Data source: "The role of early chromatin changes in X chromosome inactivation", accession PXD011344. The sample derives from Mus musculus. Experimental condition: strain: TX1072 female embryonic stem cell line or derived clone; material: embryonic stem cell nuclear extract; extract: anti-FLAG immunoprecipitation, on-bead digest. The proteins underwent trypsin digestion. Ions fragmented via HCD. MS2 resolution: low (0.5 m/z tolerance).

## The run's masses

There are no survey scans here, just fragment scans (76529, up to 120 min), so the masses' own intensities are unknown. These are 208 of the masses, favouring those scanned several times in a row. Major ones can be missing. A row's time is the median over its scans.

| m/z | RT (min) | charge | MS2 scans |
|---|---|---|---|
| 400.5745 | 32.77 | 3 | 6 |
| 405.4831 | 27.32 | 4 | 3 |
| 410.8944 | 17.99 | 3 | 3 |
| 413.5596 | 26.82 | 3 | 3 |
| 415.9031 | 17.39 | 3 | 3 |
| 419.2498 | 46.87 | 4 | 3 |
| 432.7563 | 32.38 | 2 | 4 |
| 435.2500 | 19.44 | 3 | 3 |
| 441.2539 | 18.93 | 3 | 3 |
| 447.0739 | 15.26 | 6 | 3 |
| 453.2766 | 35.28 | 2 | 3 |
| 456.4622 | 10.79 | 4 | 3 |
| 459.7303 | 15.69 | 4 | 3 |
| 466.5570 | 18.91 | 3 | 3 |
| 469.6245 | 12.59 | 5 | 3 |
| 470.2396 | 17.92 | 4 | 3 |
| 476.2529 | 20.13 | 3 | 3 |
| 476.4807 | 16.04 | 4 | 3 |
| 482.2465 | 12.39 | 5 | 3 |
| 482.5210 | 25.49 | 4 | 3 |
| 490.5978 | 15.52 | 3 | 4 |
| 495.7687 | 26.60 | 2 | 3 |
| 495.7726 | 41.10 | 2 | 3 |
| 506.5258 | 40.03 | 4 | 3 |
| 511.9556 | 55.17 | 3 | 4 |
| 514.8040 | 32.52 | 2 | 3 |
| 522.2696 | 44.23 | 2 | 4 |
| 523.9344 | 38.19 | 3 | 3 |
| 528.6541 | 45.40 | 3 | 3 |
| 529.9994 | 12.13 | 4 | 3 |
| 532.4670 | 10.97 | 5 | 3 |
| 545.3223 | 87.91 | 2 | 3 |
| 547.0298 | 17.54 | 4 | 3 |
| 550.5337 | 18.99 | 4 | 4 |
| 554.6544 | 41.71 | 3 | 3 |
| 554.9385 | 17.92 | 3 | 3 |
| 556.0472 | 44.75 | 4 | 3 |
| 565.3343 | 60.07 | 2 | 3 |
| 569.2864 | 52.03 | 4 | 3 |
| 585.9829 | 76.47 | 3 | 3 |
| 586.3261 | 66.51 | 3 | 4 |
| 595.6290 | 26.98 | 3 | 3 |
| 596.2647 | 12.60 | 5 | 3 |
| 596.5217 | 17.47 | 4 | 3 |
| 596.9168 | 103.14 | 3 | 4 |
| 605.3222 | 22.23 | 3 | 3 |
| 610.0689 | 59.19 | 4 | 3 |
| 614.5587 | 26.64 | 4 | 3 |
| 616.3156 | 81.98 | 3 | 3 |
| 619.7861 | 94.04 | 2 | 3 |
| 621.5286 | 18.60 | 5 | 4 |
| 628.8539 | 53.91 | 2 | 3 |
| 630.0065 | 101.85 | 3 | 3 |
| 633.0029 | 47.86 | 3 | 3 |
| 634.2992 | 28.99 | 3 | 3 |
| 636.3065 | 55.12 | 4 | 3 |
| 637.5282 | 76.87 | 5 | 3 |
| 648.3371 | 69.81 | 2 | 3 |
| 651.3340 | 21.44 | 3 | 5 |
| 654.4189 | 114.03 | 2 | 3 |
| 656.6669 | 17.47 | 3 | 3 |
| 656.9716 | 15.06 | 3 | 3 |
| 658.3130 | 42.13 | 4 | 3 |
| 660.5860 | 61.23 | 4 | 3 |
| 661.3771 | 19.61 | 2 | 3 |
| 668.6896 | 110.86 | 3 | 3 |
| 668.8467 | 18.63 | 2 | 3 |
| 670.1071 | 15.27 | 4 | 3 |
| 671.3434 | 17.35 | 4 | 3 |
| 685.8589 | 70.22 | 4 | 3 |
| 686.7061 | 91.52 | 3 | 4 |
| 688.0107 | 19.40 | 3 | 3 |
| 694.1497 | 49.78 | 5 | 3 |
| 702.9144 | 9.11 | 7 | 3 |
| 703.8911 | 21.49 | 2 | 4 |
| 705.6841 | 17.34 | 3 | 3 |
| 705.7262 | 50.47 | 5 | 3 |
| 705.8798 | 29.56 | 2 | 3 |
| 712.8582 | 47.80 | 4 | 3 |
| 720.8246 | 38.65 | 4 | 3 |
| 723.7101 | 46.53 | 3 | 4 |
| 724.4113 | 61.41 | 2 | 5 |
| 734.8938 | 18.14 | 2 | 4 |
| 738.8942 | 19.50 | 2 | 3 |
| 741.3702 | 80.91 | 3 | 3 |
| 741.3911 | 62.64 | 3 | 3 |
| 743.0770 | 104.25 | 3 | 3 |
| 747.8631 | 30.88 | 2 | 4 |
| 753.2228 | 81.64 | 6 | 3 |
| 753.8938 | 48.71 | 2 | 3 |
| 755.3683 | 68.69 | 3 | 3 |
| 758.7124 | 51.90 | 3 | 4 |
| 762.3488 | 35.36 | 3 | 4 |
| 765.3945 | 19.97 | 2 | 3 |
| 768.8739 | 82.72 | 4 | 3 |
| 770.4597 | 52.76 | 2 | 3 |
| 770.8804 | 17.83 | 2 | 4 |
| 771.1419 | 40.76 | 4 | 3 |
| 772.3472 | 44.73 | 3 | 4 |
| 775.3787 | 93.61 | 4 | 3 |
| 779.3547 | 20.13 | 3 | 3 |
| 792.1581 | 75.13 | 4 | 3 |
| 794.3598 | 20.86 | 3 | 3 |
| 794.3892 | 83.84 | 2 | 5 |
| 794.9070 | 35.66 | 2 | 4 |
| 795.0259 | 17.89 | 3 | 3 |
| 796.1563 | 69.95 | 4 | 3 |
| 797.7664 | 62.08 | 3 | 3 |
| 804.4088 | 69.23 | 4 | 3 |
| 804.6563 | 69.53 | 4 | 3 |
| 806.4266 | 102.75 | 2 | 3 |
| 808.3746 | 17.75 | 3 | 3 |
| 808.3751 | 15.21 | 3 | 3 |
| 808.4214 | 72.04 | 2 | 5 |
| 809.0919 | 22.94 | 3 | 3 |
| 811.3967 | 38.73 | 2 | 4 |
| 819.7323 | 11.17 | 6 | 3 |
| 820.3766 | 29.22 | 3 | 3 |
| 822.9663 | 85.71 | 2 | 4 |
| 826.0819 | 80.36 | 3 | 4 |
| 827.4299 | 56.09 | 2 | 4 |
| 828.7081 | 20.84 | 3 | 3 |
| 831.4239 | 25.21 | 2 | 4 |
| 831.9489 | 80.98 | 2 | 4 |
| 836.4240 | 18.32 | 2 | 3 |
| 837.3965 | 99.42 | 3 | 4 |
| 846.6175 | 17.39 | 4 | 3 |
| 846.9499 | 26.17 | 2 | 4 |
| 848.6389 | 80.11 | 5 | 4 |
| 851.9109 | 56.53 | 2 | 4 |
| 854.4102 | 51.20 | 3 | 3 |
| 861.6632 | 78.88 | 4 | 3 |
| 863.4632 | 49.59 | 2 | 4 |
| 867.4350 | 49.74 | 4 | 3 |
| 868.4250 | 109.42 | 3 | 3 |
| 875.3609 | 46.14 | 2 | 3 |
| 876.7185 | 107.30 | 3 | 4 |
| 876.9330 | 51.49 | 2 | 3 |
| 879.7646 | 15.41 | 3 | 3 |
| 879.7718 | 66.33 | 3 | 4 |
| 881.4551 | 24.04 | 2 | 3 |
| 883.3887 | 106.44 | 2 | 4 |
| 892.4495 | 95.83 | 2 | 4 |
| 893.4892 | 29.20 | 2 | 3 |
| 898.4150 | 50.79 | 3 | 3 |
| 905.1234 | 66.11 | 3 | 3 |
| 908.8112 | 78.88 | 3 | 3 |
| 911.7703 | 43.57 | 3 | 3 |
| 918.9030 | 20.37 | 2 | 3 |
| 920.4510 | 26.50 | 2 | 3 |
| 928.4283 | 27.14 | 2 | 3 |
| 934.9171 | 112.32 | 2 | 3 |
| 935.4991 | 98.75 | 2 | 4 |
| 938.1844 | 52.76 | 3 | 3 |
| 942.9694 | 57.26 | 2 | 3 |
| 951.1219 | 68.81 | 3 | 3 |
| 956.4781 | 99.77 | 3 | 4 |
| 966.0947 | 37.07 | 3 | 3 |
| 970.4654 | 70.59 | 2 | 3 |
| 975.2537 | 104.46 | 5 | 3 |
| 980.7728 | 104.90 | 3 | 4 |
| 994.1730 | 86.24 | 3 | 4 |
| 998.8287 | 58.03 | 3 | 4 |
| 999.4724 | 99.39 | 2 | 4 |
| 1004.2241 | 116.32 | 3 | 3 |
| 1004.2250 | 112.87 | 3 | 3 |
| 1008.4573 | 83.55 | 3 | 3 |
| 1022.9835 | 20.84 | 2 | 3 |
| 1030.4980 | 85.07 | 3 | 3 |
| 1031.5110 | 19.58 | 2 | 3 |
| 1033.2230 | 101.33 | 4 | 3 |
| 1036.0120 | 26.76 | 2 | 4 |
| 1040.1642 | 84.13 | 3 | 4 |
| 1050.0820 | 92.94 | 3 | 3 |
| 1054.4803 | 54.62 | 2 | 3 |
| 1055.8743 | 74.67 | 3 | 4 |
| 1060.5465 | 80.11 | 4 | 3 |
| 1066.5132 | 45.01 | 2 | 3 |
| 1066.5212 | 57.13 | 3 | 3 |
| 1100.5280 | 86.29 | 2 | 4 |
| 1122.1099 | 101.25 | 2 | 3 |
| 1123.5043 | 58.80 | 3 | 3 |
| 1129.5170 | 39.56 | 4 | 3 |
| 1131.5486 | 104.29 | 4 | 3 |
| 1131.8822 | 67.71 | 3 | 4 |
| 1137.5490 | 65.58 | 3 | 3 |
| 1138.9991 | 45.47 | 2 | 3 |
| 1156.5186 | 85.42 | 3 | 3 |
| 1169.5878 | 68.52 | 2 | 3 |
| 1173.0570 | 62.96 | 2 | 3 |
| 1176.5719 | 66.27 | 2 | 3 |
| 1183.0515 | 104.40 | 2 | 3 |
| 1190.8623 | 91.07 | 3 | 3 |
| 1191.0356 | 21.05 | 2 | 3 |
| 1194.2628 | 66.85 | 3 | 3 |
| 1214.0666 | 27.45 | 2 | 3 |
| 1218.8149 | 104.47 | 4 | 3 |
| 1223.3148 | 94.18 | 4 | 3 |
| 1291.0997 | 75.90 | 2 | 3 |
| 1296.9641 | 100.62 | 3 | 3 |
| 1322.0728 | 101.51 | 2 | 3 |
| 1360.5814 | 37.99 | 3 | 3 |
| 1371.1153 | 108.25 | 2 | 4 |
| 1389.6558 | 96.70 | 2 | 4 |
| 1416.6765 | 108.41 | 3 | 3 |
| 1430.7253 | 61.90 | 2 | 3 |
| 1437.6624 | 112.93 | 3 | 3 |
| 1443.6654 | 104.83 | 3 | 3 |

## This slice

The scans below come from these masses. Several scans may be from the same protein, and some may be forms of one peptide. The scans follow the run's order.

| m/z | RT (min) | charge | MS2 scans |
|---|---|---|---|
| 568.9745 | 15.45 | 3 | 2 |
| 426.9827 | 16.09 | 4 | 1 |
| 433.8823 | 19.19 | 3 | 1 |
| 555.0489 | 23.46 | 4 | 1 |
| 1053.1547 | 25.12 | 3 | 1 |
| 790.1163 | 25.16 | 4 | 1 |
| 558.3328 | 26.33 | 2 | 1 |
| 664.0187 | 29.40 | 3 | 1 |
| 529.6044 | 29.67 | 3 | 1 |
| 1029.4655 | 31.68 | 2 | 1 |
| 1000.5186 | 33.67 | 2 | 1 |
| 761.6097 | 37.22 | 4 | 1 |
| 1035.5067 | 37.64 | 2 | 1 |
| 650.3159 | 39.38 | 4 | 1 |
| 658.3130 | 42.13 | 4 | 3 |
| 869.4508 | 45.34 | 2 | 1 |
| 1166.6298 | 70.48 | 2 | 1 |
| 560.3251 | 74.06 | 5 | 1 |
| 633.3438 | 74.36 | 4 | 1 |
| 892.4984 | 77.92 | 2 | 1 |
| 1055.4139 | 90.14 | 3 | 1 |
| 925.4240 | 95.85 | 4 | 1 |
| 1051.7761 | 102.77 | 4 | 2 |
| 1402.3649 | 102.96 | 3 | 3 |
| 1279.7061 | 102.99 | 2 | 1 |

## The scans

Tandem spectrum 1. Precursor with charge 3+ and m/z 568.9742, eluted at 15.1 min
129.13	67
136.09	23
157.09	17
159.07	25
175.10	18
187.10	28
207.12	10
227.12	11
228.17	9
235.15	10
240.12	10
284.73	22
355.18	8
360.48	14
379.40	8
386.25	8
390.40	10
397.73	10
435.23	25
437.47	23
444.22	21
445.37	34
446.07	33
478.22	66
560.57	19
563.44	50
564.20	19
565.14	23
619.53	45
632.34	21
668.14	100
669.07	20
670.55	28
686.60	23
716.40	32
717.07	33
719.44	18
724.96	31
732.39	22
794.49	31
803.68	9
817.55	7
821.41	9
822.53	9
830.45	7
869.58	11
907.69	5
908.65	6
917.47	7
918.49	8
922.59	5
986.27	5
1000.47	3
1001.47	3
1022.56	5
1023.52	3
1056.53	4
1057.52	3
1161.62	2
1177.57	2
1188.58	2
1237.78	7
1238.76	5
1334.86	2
Fragment assignments:
157.09,y1-H2O
159.07,a2
175.10,y1
187.10,b2
284.73,y5++
397.73,y7++
446.07,y12+++
478.22,y13+++
560.57,b11-H2O++
563.44,precursor-H2O+++
565.14,b6
619.53,y11++
668.14,y12++
716.40,y13++
794.49,y7
922.59,y8
1237.78,y11
1238.76,y11 M+1
1334.86,y12
Sequence: DASPPPAFKPEPPKAR (confident, 99%)
Source protein: Tight junction protein 2 (Tjp2, Q9Z0U1)

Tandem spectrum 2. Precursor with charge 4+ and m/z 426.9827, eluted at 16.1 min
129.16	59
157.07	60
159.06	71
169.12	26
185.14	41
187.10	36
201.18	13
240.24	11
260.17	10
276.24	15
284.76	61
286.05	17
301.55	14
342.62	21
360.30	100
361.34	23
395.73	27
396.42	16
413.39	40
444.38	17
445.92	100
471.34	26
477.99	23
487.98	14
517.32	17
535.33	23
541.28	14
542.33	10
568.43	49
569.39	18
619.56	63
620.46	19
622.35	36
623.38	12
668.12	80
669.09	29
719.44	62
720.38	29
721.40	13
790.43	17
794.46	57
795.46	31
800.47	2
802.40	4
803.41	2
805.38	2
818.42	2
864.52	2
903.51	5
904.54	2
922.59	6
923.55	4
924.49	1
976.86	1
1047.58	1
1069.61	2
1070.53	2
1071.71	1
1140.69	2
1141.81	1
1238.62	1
Same neutral mass as scan 1, at another charge. Shared peaks include that scan's b2, y5++, y7, y8, y11++, y12++, y12+++ and y13+++.
Fragment assignments:
157.07,y1-H2O
159.06,a2
169.12,b2-H2O
187.10,b2
284.76,y5++
413.39,y11+++
445.92,y12+++
471.34,y4
477.99,y13+++
535.33,y9++
568.43,y5
619.56,y11++
668.12,y12++
794.46,y7
922.59,y8
1069.61,y9
1140.69,y10
1141.81,y10 M+1
Sequence: DASPPPAFKPEPPKAR (confident, 99%)
Source protein: Tight junction protein 2 (Tjp2, Q9Z0U1)

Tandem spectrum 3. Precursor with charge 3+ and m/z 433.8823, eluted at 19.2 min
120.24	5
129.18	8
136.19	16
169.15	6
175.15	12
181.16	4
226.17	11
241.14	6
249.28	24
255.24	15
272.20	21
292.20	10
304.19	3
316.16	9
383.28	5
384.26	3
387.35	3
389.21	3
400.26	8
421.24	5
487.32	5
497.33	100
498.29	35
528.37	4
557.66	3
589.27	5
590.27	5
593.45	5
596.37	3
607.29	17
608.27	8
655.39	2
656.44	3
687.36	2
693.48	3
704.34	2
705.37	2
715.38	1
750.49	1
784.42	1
Fragment assignments:
136.19,Y immonium
175.15,y1
249.28,y4++
255.24,y2-NH3
272.20,y2
292.20,b2
304.19,b5++
383.28,y3-NH3
400.26,y3
421.24,b3
497.33,y4
498.29,y4 M+1
589.27,b5-H2O
596.37,y5
607.29,b5
608.27,b5 M+1
693.48,y6
704.34,b6
750.49,y7
Sequence: YQEEGPVPQPR (confident, 99%)
Source protein: Tight junction protein 2 (Tjp2, Q9Z0U1)

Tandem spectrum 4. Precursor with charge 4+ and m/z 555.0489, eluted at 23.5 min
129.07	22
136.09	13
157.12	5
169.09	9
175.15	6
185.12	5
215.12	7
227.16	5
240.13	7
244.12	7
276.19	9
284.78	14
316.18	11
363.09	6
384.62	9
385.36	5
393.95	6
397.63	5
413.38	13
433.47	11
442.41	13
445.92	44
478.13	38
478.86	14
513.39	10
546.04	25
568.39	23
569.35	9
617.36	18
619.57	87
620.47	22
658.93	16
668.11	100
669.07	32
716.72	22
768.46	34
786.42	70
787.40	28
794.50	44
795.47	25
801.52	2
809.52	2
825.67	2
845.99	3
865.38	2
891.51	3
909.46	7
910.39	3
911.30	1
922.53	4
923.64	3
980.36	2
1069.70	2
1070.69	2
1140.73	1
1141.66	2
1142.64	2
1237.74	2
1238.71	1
Against scan 2, this peptide measures about 512.26 Da heavier. The peaks in common include scan 2's y7, y9, y10, y11++, y11+++, y12++, y12+++ and y13+++.
Fragment assignments:
157.12,y1-H2O
175.15,y1
227.16,b2-NH3
244.12,b2
284.78,y5++
393.95,b7++
413.38,y11+++
433.47,b8-H2O++
442.41,b8++
445.92,y12+++
478.13,y13+++
513.39,b4
568.39,y5
569.35,y5 M+1
619.57,y11++
658.93,y18+++ or y12-H2O++
668.11,y12++
716.72,y13++
768.46,b7-H2O
786.42,b7
787.40,b7 M+1
794.50,y7
825.67,b15++
980.36,b9
1069.70,y9
1070.69,y9 M+1
1140.73,y10
1237.74,y11
1238.71,y11 M+1
Sequence: DQLRDASPPPAFKPEPPKAR (confident, 99%)
Source protein: Tight junction protein 2 (Tjp2, Q9Z0U1)

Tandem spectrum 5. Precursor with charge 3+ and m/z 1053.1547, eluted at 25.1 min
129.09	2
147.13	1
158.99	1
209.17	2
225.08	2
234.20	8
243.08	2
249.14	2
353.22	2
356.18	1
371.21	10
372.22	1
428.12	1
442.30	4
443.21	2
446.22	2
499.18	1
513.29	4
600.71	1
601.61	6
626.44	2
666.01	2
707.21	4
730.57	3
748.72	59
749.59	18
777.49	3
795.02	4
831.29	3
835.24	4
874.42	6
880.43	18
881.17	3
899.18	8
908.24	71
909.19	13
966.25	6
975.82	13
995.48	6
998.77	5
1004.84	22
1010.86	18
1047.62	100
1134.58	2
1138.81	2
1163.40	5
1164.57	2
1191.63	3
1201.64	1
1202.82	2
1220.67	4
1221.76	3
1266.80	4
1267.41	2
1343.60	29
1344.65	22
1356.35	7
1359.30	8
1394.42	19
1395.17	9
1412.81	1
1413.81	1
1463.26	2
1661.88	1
Fragment assignments:
147.13,y1
234.20,y2
353.22,y3-H2O
371.21,y3
372.22,y3 M+1
442.30,y4
443.21,y4 M+1
513.29,y5
601.61,y10++
666.01,y11++
730.57,y12++
777.49,b6
795.02,y13++
880.43,y23+++
899.18,y15-H2O++
908.24,y15++
975.82,b25+++
1004.84,b26+++
1138.81,b19++
1202.82,b20++
1266.80,b21++
1343.60,b12
1344.65,b12 M+1
1394.42,b24++
Sequence: LYQDTRGSYGSDPEEEEYRQQLAAHSK (confident, 99%)
Source protein: Tight junction protein 2 (Tjp2, Q9Z0U1)

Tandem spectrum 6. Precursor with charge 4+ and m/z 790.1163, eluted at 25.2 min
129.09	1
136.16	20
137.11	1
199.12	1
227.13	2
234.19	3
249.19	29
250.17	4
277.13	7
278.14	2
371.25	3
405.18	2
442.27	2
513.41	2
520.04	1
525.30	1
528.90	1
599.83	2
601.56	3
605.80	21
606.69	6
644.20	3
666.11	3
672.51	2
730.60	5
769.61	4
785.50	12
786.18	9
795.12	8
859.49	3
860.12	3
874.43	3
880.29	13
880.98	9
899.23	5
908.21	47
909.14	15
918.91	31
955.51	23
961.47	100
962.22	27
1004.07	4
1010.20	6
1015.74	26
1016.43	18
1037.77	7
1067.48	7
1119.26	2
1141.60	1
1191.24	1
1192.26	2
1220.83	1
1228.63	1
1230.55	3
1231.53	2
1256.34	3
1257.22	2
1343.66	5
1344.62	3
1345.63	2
Same neutral mass as scan 5, at another charge and at about the same time. Recurring here: scan 5's y3, y4, y10++, y11++, y12++, y13++, y15++ and y23+++.
Fragment assignments:
136.16,Y immonium
234.19,y2
249.19,a2
277.13,b2
371.25,y3
442.27,y4
601.56,y10++
605.80,y15+++ or b11-H2O++
644.20,y16+++
666.11,y11++
672.51,b12++
730.60,y12++
785.50,b14++
795.12,y13++
859.49,y14++
880.29,y23+++
908.21,y15++
918.91,y24+++
955.51,y25-H2O+++ or y25-NH3+++
961.47,y25+++
1015.74,y26+++
1037.77,y18++
1067.48,b9-NH3
1343.66,b12
1344.62,b12 M+1
Sequence: LYQDTRGSYGSDPEEEEYRQQLAAHSK (confident, 99%)
Source protein: Tight junction protein 2 (Tjp2, Q9Z0U1)

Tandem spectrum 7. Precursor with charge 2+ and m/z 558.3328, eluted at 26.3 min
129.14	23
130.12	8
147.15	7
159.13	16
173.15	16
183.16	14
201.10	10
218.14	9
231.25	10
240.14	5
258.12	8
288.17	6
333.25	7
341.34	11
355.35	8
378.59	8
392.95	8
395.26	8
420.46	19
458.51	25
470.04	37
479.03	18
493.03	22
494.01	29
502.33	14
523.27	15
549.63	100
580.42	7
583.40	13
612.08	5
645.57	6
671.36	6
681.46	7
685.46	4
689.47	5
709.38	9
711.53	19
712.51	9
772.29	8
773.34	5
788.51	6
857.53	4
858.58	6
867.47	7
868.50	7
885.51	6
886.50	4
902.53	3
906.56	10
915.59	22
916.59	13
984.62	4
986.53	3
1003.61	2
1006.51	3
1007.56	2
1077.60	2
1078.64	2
Fragment assignments:
173.15,a2
183.16,b2-H2O
201.10,b2
231.25,y2
240.14,b3-H2O
258.12,b3
458.51,y8++
493.03,b9++
494.01,y9++
549.63,precursor-H2O++
583.40,y5
671.36,b6-H2O
689.47,b6
711.53,y6
712.51,y6 M+1
857.53,a8
858.58,y7
867.47,b8-H2O
868.50,b8-NH3
885.51,b8
915.59,y8
916.59,y8 M+1
984.62,b9
986.53,y9
Sequence: EAGFKRPVVL (confident, 99%)
Source protein: Tight junction protein 2 (Tjp2, Q9Z0U1)

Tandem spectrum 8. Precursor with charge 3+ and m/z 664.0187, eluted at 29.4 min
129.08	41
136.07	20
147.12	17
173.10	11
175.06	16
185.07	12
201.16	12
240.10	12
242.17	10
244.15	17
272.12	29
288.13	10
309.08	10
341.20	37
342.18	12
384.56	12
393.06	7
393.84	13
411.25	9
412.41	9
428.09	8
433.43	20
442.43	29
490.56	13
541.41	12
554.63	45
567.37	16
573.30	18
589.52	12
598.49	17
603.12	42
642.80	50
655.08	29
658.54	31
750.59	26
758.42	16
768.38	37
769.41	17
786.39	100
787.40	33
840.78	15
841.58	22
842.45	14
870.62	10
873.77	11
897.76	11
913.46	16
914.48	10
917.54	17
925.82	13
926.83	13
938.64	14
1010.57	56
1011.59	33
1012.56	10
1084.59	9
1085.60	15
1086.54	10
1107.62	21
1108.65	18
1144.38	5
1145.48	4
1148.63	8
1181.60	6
Compared with scan 4, this peptide measures about 227.13 Da lighter. Recurring here: that scan's b7, b7++ and b8++. Shifted by that mass, divided by the ion's charge: scan 4's y5 to 341.20 (y3 here), y7 to 567.37 (y5 here), y9 to 842.45 (y7 here), y11 to 1010.57 (y9 here), y12++ to 554.63 (y10++ here).
Fragment assignments:
129.08,y1-H2O
147.12,y1
244.15,y2
341.20,y3
393.84,b7++
442.43,b8++
554.63,y10++
567.37,y5
603.12,y11++
758.42,a7
768.38,b7-H2O
769.41,b7-H2O M+1
786.39,b7
787.40,b7 M+1
842.45,y7
913.46,y8 or b17-H2O++
1010.57,y9
1011.59,y9 M+1
1107.62,y10
1108.65,y10 M+1
1148.63,b11
Sequence: DQLRDASPPPAFKPEPPK (confident, 99%)
Source protein: Tight junction protein 2 (Tjp2, Q9Z0U1)

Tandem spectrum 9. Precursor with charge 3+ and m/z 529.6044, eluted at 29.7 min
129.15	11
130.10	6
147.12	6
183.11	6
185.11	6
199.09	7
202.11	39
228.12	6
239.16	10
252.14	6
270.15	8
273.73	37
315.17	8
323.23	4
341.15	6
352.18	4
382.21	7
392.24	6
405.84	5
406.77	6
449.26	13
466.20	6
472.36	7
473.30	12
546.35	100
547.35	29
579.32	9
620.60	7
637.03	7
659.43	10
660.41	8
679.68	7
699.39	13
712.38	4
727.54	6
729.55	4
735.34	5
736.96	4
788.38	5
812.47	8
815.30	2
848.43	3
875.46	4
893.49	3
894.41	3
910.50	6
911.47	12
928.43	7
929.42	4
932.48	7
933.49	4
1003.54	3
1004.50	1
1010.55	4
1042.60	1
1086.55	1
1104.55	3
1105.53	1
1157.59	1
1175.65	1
Fragment assignments:
129.15,y1-H2O
147.12,y1
185.11,b2-NH3
202.11,b2
273.73,y6++
315.17,b3
392.24,y4
449.26,y5
466.20,b5-NH3
546.35,y6
547.35,y6 M+1
579.32,y13-H2O++
637.03,y14++
659.43,y7
712.38,b8
788.38,y8
875.46,y9
910.50,b10-H2O
911.47,b10-NH3
928.43,b10
929.42,b10 M+1
932.48,y10
933.49,y10 M+1
1003.54,y11
1004.50,y11 M+1
1104.55,y12
1105.53,y12 M+1
1175.65,y13
Sequence: SNLPATAGSEIPGGSTK (confident, 99%)
Source protein: Tight junction protein 2 (Tjp2, Q9Z0U1)

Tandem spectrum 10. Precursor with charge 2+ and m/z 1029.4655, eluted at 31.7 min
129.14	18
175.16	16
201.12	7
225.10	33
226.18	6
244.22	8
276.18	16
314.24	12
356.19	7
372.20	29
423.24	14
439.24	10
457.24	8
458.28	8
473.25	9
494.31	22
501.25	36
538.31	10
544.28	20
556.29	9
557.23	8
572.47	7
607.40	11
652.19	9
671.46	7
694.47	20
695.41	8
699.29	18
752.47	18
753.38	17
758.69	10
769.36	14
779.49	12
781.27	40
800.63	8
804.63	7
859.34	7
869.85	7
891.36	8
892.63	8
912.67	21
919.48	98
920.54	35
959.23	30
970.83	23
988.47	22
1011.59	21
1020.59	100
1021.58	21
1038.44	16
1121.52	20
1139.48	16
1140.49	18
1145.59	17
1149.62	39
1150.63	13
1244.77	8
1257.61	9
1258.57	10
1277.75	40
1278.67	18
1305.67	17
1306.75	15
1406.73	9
Fragment assignments:
175.16,y1
225.10,b2
276.18,y2
372.20,b3
423.24,y3
473.25,a4
494.31,y4
501.25,b4
607.40,y5
652.19,b5
694.47,y6
695.41,y6 M+1
779.49,y13++
781.27,b6
891.36,b7-H2O
919.48,y8
920.54,y8 M+1
1038.44,b8
1121.52,b9-H2O
1139.48,b9
1149.62,y10
1150.63,y10 M+1
1277.75,y11
1278.67,y11 M+1
1406.73,y12
Sequence: SHFEC(+47.98)EKETPQSLAFTR (fairly confident, 90%)
Source protein: Tight junction protein 2 (Tjp2, Q9Z0U1)

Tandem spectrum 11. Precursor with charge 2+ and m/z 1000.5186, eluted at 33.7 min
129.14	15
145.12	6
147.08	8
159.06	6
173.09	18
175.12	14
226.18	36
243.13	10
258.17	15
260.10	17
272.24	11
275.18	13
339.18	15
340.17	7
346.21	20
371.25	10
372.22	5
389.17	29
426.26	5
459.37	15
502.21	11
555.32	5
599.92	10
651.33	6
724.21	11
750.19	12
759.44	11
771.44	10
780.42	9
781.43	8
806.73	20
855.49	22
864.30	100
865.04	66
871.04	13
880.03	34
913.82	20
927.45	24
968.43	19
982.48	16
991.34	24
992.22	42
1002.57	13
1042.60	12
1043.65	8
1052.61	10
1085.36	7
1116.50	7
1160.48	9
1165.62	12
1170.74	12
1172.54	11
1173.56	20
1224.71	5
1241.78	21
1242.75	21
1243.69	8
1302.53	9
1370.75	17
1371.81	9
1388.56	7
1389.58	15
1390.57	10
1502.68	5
Fragment assignments:
129.14,y1-H2O
147.08,y1
243.13,b2-NH3
258.17,y2-NH3
260.10,b2
275.18,y2
346.21,y3
371.25,b3-H2O
389.17,b3
459.37,y4
502.21,b4
750.19,y13++
759.44,b6
771.44,b13++
806.73,y14++
871.04,y15++
927.45,b16++
991.34,precursor-H2O++
1042.60,y9
1043.65,y9 M+1
1170.74,y10
1224.71,y11-NH3
1241.78,y11
1370.75,y12
1371.81,y12 M+1
Sequence: MQELQEAQNARIEIAQK (confident, 99%)
Source protein: Tight junction protein 2 (Tjp2, Q9Z0U1)

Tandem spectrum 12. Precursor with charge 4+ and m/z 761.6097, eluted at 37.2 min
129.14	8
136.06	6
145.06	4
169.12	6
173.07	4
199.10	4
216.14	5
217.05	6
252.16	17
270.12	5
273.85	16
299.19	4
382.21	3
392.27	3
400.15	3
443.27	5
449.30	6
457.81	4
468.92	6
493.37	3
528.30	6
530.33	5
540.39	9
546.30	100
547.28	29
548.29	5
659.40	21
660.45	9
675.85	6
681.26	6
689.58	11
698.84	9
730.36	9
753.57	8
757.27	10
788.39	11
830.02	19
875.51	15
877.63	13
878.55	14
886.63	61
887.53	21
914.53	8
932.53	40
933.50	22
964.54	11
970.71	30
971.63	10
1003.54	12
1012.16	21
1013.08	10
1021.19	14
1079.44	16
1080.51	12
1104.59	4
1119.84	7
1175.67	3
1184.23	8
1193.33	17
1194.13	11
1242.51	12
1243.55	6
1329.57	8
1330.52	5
Compared with scan 9, the neutral mass is about 1456.62 Da heavier. The peaks in common include that scan's y6++, y7, y8, y9, y10, y11, y12 and y13.
Fragment assignments:
129.14,y1-H2O
136.06,Y immonium
199.10,b2-NH3
216.14,b2
273.85,y6++
392.27,y4
449.30,y5
528.30,y6-H2O
540.39,b9++
546.30,y6
547.28,y6 M+1
659.40,y7
660.45,y7 M+1
730.36,b6
757.27,precursor-H2O++++
788.39,y8
830.02,b14++
875.51,y9
877.63,b15-H2O++
886.63,b15++
914.53,y10-H2O
932.53,y10
933.50,y10 M+1
964.54,b8
970.71,b17++
1003.54,y11
1012.16,b18-H2O++
1021.19,b18++
1079.44,b9
1080.51,b9 M+1
1104.59,y12
1175.67,y13
1184.23,b22-H2O++
1193.33,b22++
1242.51,b10
1243.55,b10 M+1
1329.57,b11
1330.52,b11 M+1
Sequence: SQNREDSFDYSKSNLPATAGSEIPGGSTK (confident, 99%)
Source protein: Tight junction protein 2 (Tjp2, Q9Z0U1)

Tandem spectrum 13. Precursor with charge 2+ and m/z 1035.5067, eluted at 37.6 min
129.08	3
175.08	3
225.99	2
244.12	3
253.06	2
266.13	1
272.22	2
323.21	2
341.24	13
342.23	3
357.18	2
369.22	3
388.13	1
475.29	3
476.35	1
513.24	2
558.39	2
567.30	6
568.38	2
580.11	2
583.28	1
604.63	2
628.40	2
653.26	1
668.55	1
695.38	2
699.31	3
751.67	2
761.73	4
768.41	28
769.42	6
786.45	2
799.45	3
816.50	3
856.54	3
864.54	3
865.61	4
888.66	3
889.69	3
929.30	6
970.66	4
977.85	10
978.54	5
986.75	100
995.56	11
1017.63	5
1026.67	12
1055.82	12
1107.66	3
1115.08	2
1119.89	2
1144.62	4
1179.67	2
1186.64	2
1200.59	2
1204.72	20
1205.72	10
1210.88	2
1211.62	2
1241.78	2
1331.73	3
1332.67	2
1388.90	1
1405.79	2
Relative to scan 8, this peptide measures about 79.96 Da heavier. Recurring here: scan 8's y3, y5 and y10.
Fragment assignments:
129.08,y1-H2O
341.24,y3
567.30,y5
568.38,y5 M+1
628.40,b5
695.38,y6
699.31,b6
768.41,b7-H3PO4
769.42,b7-H3PO4 M+1
816.50,b15-H3PO4++
929.30,y17-H3PO4++
977.85,y17++
986.75,precursor-H3PO4++
1026.67,precursor-H2O++
1107.66,y10
1186.64,y11-H2O
1200.59,a11
1204.72,y11
1205.72,y11 M+1
1405.79,b13-H3PO4
Sequence: DQLRDAS(+79.97)PPPAFKPEPPK (confident, 98%)
Source protein: Tight junction protein 2 (Tjp2, Q9Z0U1)

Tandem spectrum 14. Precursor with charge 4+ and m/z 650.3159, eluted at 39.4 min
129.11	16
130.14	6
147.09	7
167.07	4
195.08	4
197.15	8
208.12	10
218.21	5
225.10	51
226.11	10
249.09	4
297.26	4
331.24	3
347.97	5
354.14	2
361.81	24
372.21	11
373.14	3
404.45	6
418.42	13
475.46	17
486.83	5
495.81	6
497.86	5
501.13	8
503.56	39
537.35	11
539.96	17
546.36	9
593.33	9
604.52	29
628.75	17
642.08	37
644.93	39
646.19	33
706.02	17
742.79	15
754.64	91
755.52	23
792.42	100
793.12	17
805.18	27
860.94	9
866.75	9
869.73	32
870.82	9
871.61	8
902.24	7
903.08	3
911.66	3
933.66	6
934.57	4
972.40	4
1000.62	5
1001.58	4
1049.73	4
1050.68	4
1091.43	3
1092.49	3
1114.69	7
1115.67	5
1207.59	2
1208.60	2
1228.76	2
Compared with scan 10, this peptide measures about 540.32 Da heavier. Shared peaks include that scan's b2, b3 and b4. Shifted by that mass, divided by the ion's charge: scan 10's y13++ to 1049.73 (y18++ here).
Fragment assignments:
197.15,a2
225.10,b2
354.14,b3-H2O
372.21,b3
373.14,b3 M+1
495.81,b8++
501.13,b4
503.56,y13+++
537.35,y14+++ or b9-H2O++
546.36,b9++
642.08,y11++
646.19,precursor-H2O++++
706.02,y12++
754.64,y13++
792.42,y20+++
805.18,y14++
860.94,y15-NH3++ or y15-H2O++
869.73,y15++
933.66,y16++
972.40,b8-H2O
1049.73,y18++
1091.43,b9
Sequence: SHFECEKETPQSLAFTRGEVFR (confident, 99%)
Source protein: Tight junction protein 2 (Tjp2, Q9Z0U1)

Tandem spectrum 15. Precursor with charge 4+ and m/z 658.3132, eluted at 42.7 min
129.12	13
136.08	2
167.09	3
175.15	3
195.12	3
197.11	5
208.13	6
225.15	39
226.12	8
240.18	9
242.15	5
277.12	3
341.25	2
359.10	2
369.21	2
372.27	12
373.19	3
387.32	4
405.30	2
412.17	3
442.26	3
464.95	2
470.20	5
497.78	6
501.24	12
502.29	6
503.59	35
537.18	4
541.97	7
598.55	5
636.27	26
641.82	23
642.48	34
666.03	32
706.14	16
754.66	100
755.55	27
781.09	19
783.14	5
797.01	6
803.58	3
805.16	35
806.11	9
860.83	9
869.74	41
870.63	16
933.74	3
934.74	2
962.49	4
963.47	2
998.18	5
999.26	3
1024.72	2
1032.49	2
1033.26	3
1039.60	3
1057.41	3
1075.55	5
Compared with scan 14, this peptide measures about 31.99 Da heavier. Recurring here: that scan's b4, y11++, y12++, y13++, y13+++, y14++, y15++ and y16++.
Fragment assignments:
175.15,y1
197.11,a2
225.15,b2
372.27,b3
373.19,b3 M+1
501.24,b4
503.59,y13+++
541.97,y9++
598.55,y10++
636.27,b5
641.82,y11++
666.03,y17+++ or b11-H2O++
706.14,y12++
754.66,y13++
805.16,y14++
860.83,y15-H2O++ or y15-NH3++
869.74,y15++
933.74,y16++
998.18,y17++
Sequence: SHFEC(+31.99)EKETPQSLAFTRGEVFR (fairly confident, 90%)
Source protein: Tight junction protein 2 (Tjp2, Q9Z0U1)

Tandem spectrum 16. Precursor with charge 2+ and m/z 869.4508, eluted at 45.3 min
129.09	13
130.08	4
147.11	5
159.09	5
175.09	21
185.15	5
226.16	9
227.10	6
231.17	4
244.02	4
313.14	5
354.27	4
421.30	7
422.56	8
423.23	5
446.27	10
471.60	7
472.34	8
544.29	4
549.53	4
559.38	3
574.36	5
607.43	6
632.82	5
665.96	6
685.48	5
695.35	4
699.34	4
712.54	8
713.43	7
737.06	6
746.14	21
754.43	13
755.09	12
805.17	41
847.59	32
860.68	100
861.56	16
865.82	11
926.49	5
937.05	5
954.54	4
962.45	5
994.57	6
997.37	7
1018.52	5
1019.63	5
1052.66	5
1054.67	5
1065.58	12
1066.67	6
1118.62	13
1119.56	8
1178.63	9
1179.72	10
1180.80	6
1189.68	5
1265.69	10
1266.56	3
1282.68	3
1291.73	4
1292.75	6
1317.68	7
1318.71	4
Relative to scan 14, this peptide measures about 860.35 Da lighter. Shared peaks include that scan's y13++ and y14++. Shifted by that mass: that scan's b9 to 231.17 (b2 here).
Fragment assignments:
175.09,y1
231.17,b2
421.30,y3
607.43,y5
754.43,y13++
805.17,y14++
847.59,y7-NH3
860.68,precursor-H2O++
994.57,y8-NH3
1065.58,y9-NH3
1066.67,y9-NH3 M+1
1178.63,y10-NH3
1265.69,y11-NH3
1266.56,y11-NH3 M+1
1282.68,y11
1317.68,b12
1318.71,b12 M+1
Sequence: ETPQSLAFTRGEVFR (fairly confident, 90%)
Source protein: Tight junction protein 2 (Tjp2, Q9Z0U1)

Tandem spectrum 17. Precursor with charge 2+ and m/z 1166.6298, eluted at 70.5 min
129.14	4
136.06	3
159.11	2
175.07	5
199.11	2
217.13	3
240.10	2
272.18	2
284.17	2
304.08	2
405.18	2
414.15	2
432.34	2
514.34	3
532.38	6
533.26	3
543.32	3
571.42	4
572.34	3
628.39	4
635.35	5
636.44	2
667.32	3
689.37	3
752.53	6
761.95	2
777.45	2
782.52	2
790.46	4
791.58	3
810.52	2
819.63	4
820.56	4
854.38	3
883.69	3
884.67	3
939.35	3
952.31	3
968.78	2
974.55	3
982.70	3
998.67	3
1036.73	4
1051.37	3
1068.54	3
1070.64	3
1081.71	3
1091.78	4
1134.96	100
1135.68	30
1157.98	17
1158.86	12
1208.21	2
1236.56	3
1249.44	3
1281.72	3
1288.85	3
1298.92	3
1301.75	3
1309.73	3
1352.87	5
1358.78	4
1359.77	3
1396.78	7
Fragment assignments:
175.07,y1
240.10,b3-H2O
304.08,y2
405.18,b4
635.35,y5
636.44,y5 M+1
689.37,b6
1157.98,precursor-H2O++
1301.75,b12
Sequence: EAGFKRPVVLFGPIADIAM(+15.99)ER (fairly confident, 90%)
Source protein: Tight junction protein 2 (Tjp2, Q9Z0U1)

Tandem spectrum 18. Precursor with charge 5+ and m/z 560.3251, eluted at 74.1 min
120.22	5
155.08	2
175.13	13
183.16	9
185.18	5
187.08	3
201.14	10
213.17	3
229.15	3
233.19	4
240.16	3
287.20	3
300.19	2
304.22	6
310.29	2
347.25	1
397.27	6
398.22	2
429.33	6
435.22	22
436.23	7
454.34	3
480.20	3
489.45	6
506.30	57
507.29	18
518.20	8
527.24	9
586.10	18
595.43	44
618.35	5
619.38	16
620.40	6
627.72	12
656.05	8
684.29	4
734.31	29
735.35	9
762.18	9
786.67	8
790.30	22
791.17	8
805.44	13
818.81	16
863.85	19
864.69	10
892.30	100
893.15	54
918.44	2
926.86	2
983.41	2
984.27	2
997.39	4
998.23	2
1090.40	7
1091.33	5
Fragment assignments:
120.22,F immonium
175.13,y1
185.18,a2
213.17,b2
287.20,y2-NH3
304.22,y2
310.29,y5++
435.22,y3
436.23,y3 M+1
454.34,a4
506.30,y4
507.29,y4 M+1
527.24,b14+++
586.10,b10++
595.43,y16+++ or b16+++
619.38,y5
620.40,y5 M+1
627.72,b17+++
734.31,y6
735.35,y6 M+1
790.30,b14++
805.44,y7
863.85,b15++
892.30,b16++
918.44,y8
997.39,b18++
1090.40,b20++
Sequence: VLLREAGFKRPVVLFGPIADIAMER (confident, 99%)
Source protein: Tight junction protein 2 (Tjp2, Q9Z0U1)

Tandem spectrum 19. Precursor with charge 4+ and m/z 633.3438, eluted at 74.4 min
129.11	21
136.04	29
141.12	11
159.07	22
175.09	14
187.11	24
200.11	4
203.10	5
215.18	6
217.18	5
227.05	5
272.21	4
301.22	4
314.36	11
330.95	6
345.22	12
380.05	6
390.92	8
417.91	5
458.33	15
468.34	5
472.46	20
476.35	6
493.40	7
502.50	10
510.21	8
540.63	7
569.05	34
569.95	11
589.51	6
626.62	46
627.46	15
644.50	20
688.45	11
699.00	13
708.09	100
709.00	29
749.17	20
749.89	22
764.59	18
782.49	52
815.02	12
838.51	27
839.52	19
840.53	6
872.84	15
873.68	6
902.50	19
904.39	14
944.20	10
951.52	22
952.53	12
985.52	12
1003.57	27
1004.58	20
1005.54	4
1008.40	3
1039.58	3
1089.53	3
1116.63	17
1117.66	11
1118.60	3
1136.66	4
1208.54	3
Fragment assignments:
136.04,Y immonium
175.09,y1
187.11,b2
345.22,y3
458.33,y4
472.46,y12+++
476.35,y8++
502.50,b9++
569.05,y10++
626.62,y11++
644.50,y5
688.45,b6
699.00,y12-H2O++
708.09,y12++
749.17,y19+++
764.59,y13++
782.49,y20+++
815.02,y14++
838.51,y7
839.52,y7 M+1
872.84,y15++
902.50,b8
944.20,b17++
951.52,y8
952.53,y8 M+1
985.52,b9-H2O
1003.57,b9
1004.58,b9 M+1
1116.63,b10
1117.66,b10 M+1
1136.66,y10
Sequence: GEVFRVVDTLYDGKLGHWLAVR (confident, 99%)
Source protein: Tight junction protein 2 (Tjp2, Q9Z0U1)

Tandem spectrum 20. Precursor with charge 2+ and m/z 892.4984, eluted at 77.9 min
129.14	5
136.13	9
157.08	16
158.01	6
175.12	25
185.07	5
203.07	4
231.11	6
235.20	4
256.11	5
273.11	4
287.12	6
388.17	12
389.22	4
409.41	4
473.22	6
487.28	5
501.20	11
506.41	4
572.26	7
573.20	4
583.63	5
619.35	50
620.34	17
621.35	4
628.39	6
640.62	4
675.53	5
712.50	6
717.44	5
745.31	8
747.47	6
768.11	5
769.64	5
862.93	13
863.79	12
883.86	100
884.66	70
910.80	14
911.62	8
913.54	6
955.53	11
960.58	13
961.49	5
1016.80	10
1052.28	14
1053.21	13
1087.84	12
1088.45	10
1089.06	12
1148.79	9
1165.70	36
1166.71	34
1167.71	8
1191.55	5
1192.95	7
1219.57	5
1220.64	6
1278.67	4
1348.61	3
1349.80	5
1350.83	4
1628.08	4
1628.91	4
Against scan 18, this peptide measures about 1013.61 Da lighter. Shared peaks include scan 18's y1, y4 and y5.
Fragment assignments:
129.14,a1
157.08,y1-H2O
175.12,y1
287.12,y2-NH3
506.41,y4
619.35,y5
620.34,y5 M+1
712.50,b6
717.44,y6-NH3
769.64,b7
883.86,precursor-H2O++
1148.79,b11-NH3
1165.70,b11
1166.71,b11 M+1
1219.57,y11
1278.67,b12
1349.80,b13
1350.83,b13 M+1
1628.08,y15
1628.91,y15 M+1
Sequence: RPVVLFGPIADIAMER (confident, 99%)
Source protein: Tight junction protein 2 (Tjp2, Q9Z0U1)

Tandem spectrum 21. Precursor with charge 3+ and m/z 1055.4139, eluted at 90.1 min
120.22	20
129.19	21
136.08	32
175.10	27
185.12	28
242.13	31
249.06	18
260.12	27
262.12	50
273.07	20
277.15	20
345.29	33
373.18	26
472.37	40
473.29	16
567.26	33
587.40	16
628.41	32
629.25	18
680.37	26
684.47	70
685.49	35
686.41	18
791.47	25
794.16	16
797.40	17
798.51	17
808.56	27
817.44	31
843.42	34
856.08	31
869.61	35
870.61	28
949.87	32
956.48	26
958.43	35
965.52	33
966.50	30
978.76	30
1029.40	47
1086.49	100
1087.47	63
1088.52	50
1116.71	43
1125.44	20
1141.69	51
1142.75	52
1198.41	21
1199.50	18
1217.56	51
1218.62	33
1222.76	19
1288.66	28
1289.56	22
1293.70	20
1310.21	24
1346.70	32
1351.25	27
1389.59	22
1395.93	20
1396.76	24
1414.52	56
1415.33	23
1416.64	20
Fragment assignments:
136.08,Y immonium
175.10,y1
249.06,a2
260.12,b2-NH3
262.12,y2
277.15,b2
567.26,y5
680.37,y6
843.42,y7
958.43,y8
965.52,b17-H2O++
1029.40,y9
1086.49,y10
1087.47,y10 M+1
1125.44,b10
1142.75,y20++
1217.56,y11
1218.62,y11 M+1
1288.66,y12
1289.56,y12 M+1
1389.59,y13
Sequence: M(+15.99)EGMDDDAEDRMSYLTAMGADYLSCDSR (leaning, 75%); or MEGMDDDAEDRM(+15.99)SYLTAMGADYLSCDSR (doubtful, 15%); or MEGM(+15.99)DDDAEDRMSYLTAMGADYLSCDSR (doubtful, 10%)
The fragments leave the site open.
Source protein: Tight junction protein 2 (Tjp2, Q9Z0U1)

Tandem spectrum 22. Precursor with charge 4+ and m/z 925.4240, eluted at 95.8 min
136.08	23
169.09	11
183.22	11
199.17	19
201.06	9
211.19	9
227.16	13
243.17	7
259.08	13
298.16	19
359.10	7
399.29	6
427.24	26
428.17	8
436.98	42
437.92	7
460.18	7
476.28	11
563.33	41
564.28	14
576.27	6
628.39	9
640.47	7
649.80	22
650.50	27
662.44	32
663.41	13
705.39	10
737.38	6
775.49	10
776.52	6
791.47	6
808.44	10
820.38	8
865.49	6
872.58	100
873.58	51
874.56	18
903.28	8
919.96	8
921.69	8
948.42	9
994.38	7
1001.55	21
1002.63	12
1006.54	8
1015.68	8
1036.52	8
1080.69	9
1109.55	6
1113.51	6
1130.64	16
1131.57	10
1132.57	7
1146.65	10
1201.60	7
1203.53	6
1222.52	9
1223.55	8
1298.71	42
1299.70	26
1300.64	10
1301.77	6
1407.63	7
Fragment assignments:
136.08,Y immonium
199.17,a2
227.16,b2
259.08,y2-NH3
436.98,y8++
476.28,y4
563.33,y5
564.28,y5 M+1
576.27,b5
640.47,b12++
649.80,y12++
662.44,y6
663.41,y6 M+1
705.39,b6
775.49,y7
776.52,y7 M+1
820.38,b7
872.58,y8
873.58,y8 M+1
1001.55,y9
1002.63,y9 M+1
1006.54,b19-H2O++
1015.68,b19++
1036.52,b9
1113.51,y10-NH3
1130.64,y10
1131.57,y10 M+1
1146.65,y20++
1222.52,b11
1223.55,b11 M+1
1298.71,y12
1299.70,y12 M+1
1407.63,b14
Sequence: LISDFEDTDGEGGAYTDNELEEPAEEPLVSSITR (confident, 99%)
Source protein: Tight junction protein 2 (Tjp2, Q9Z0U1)

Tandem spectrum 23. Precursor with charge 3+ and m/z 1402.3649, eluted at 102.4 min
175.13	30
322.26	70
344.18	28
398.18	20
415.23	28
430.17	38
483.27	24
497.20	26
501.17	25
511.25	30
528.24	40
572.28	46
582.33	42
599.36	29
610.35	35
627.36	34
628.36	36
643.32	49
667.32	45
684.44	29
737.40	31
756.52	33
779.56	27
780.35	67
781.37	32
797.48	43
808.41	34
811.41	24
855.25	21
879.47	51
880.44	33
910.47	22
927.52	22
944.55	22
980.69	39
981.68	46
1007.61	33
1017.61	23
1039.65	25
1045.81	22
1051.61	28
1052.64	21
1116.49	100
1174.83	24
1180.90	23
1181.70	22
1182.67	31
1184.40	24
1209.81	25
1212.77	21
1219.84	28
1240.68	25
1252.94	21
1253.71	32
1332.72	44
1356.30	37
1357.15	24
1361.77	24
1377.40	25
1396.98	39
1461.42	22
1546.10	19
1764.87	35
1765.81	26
Fragment assignments:
175.13,y1
322.26,y2
511.25,b6-NH3
528.24,b6
599.36,a7
610.35,b7-NH3
627.36,b7
667.32,b8-NH3
684.44,b8
780.35,y6
781.37,y6 M+1
797.48,b9
879.47,y7
880.44,y7 M+1
927.52,b10-NH3
944.55,b10
981.68,y17++
1007.61,y8
1174.83,y20++ or y32+++
1253.71,y22++
1332.72,y24++
1356.30,b28-H2O++
1361.77,y11
1461.42,y26++
1546.10,y28++
Sequence: LAGGNDVGIFVAGIQEGTSAEQEGLQ(+0.98)EGDQILKVNTQDFR (tentative, 45%); or LAGGNDVGIFVAGIQEGTSAEQ(+0.98)EGLQEGDQILKVNTQDFR (doubtful, 25%); or LAGGNDVGIFVAGIQEGTSAEQEGLQEGDQILKVNTQDFR with an M+1 precursor (doubtful, 5%); or LAGGNDVGIFVAGIQEGTSAEQEGLQEGDQ(+0.98)ILKVNTQDFR (doubtful, 5%); or anything else (doubtful, 20%)
Source protein: Tight junction protein 2 (Tjp2, Q9Z0U1)

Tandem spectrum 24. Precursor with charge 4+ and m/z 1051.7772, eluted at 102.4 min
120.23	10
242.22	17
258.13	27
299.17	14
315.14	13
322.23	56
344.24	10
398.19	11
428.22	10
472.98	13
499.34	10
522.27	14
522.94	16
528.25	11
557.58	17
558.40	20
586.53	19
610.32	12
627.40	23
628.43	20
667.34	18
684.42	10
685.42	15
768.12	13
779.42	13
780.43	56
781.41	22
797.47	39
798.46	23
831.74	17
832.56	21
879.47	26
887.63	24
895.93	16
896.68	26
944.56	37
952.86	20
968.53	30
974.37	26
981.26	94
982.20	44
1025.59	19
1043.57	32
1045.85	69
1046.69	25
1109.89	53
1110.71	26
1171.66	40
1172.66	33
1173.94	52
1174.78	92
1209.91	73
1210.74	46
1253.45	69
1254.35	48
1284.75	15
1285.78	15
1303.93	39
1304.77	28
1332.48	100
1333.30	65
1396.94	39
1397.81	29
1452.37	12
Fragment assignments:
120.23,F immonium
242.22,b3
299.17,b4
322.23,y2
472.98,b10++
528.25,b6
586.53,b13++
610.32,b7-NH3
627.40,b7
667.34,b8-NH3
684.42,b8
779.42,b9-H2O
780.43,y6
781.41,y6 M+1
797.47,b9
798.46,b9 M+1
879.47,y7
895.93,y15++
944.56,b10
974.37,y26+++
981.26,y17++
1025.59,b11-H2O
1043.57,b11
1045.85,y18++
1109.89,y19++
1171.66,b13
1172.66,b13 M+1
1173.94,y20++
1209.91,y21++
1253.45,y22++
1284.75,b14
1285.78,b14 M+1
1303.93,y23++
1332.48,y24++
1396.94,y25++
Sequence: LAGGNDVGIFVAGIQEGTSAEQEGLQEGDQILKVNTQDFR (confident, 99%)
Source protein: Tight junction protein 2 (Tjp2, Q9Z0U1)

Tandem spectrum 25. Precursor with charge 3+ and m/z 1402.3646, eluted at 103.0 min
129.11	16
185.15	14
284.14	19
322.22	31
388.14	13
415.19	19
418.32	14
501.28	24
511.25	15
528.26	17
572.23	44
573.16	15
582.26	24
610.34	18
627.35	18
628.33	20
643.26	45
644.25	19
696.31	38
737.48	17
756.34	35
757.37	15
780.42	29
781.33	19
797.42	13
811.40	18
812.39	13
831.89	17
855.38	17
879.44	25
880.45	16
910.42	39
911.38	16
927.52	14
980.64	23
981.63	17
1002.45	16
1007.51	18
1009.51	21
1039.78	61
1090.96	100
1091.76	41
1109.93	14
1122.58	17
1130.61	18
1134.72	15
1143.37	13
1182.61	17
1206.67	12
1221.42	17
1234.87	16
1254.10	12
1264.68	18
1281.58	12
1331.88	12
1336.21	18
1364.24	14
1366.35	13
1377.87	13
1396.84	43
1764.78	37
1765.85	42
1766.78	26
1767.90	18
Fragment assignments:
185.15,b2
322.22,y2
511.25,b6-NH3
528.26,b6
610.34,b7-NH3
627.35,b7
780.42,y6
781.33,y6 M+1
797.42,b9
831.89,y14++
879.44,y7
880.45,y7 M+1
927.52,b10-NH3
1007.51,y8
1122.58,b23++
1264.68,y35+++
1336.21,b27++
1396.84,y25++
Sequence: LAGGNDVGIFVAGIQEGTSAEQEGLQEGDQILKVNTQDFR with an M+1 precursor (leaning, 80%); or anything else (doubtful, 20%)
Source protein: Tight junction protein 2 (Tjp2, Q9Z0U1), if the peptide is right

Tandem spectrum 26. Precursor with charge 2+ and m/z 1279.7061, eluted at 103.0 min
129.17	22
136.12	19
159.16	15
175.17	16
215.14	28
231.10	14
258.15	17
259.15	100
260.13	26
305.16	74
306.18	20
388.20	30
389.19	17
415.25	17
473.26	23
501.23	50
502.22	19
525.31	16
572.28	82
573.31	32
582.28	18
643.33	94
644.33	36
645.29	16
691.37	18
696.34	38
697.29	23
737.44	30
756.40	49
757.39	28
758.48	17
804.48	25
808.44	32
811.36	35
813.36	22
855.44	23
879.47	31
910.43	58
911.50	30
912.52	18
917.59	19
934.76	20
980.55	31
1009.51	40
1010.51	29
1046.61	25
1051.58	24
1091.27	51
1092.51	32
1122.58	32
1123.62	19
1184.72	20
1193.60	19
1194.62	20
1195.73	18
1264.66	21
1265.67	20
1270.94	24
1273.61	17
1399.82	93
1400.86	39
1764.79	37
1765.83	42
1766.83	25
Fragment assignments:
136.12,Y immonium
175.17,y1
415.25,b4
691.37,b6
804.48,b7
917.59,b8
934.76,y17++
1046.61,b9
1122.58,y20++
1270.94,precursor-H2O++
1399.82,y13
1400.86,y13 M+1
Sequence: EDAVLYLLEIPKGETVTILAQSR (fairly confident, 90%)
Source protein: Tight junction protein 2 (Tjp2, Q9Z0U1)

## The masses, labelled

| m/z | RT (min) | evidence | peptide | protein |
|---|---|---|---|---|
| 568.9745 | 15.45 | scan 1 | DASPPPAFKPEPPKAR | Tjp2 |
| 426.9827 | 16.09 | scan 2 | DASPPPAFKPEPPKAR | Tjp2 |
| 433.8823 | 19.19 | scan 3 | YQEEGPVPQPR | Tjp2 |
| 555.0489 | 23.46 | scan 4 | DQLRDASPPPAFKPEPPKAR | Tjp2 |
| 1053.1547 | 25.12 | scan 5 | LYQDTRGSYGSDPEEEEYRQQLAAHSK | Tjp2 |
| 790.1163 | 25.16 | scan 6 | LYQDTRGSYGSDPEEEEYRQQLAAHSK | Tjp2 |
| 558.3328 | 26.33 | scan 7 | EAGFKRPVVL | Tjp2 |
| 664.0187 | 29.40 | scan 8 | DQLRDASPPPAFKPEPPK | Tjp2 |
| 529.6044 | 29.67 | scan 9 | SNLPATAGSEIPGGSTK | Tjp2 |
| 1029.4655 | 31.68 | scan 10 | SHFEC(+47.98)EKETPQSLAFTR | Tjp2 |
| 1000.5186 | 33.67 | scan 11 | MQELQEAQNARIEIAQK | Tjp2 |
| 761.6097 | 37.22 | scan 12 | SQNREDSFDYSKSNLPATAGSEIPGGSTK | Tjp2 |
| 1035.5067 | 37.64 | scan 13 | DQLRDAS(+79.97)PPPAFKPEPPK | Tjp2 |
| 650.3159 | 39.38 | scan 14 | SHFECEKETPQSLAFTRGEVFR | Tjp2 |
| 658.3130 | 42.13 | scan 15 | SHFEC(+31.99)EKETPQSLAFTRGEVFR | Tjp2 |
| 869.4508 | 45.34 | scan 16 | ETPQSLAFTRGEVFR | Tjp2 |
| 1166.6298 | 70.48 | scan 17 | EAGFKRPVVLFGPIADIAM(+15.99)ER | Tjp2 |
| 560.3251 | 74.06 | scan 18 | VLLREAGFKRPVVLFGPIADIAMER | Tjp2 |
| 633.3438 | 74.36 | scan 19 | GEVFRVVDTLYDGKLGHWLAVR | Tjp2 |
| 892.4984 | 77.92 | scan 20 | RPVVLFGPIADIAMER | Tjp2 |
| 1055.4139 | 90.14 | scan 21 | M(+15.99)EGMDDDAEDRMSYLTAMGADYLSCDSR (site uncertain) | Tjp2 |
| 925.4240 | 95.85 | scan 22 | LISDFEDTDGEGGAYTDNELEEPAEEPLVSSITR | Tjp2 |
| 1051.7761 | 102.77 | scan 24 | LAGGNDVGIFVAGIQEGTSAEQEGLQEGDQILKVNTQDFR | Tjp2 |
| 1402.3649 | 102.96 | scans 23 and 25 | LAGGNDVGIFVAGIQEGTSAEQEGLQEGDQILKVNTQDFR with an M+1 precursor (uncertain) | Tjp2, if the peptide is right |
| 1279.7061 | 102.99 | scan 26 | EDAVLYLLEIPKGETVTILAQSR | Tjp2 |

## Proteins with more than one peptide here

- Scans 1, 2, 3, 4, 5, 6, 7, 8, 9, 10, 11, 12, 13, 14, 15, 16, 17, 18, 19, 20, 21, 22, 23, 24 and 26: 20 peptides of Tight junction protein 2 (Tjp2, Q9Z0U1). These scans cover residues 459-469, 505-544, 549-571, 591-629, 704-728, 872-933, 962-1010, 1074-1090 and 1126-1152 of its 1167 residues. Scan 25 may belong here too.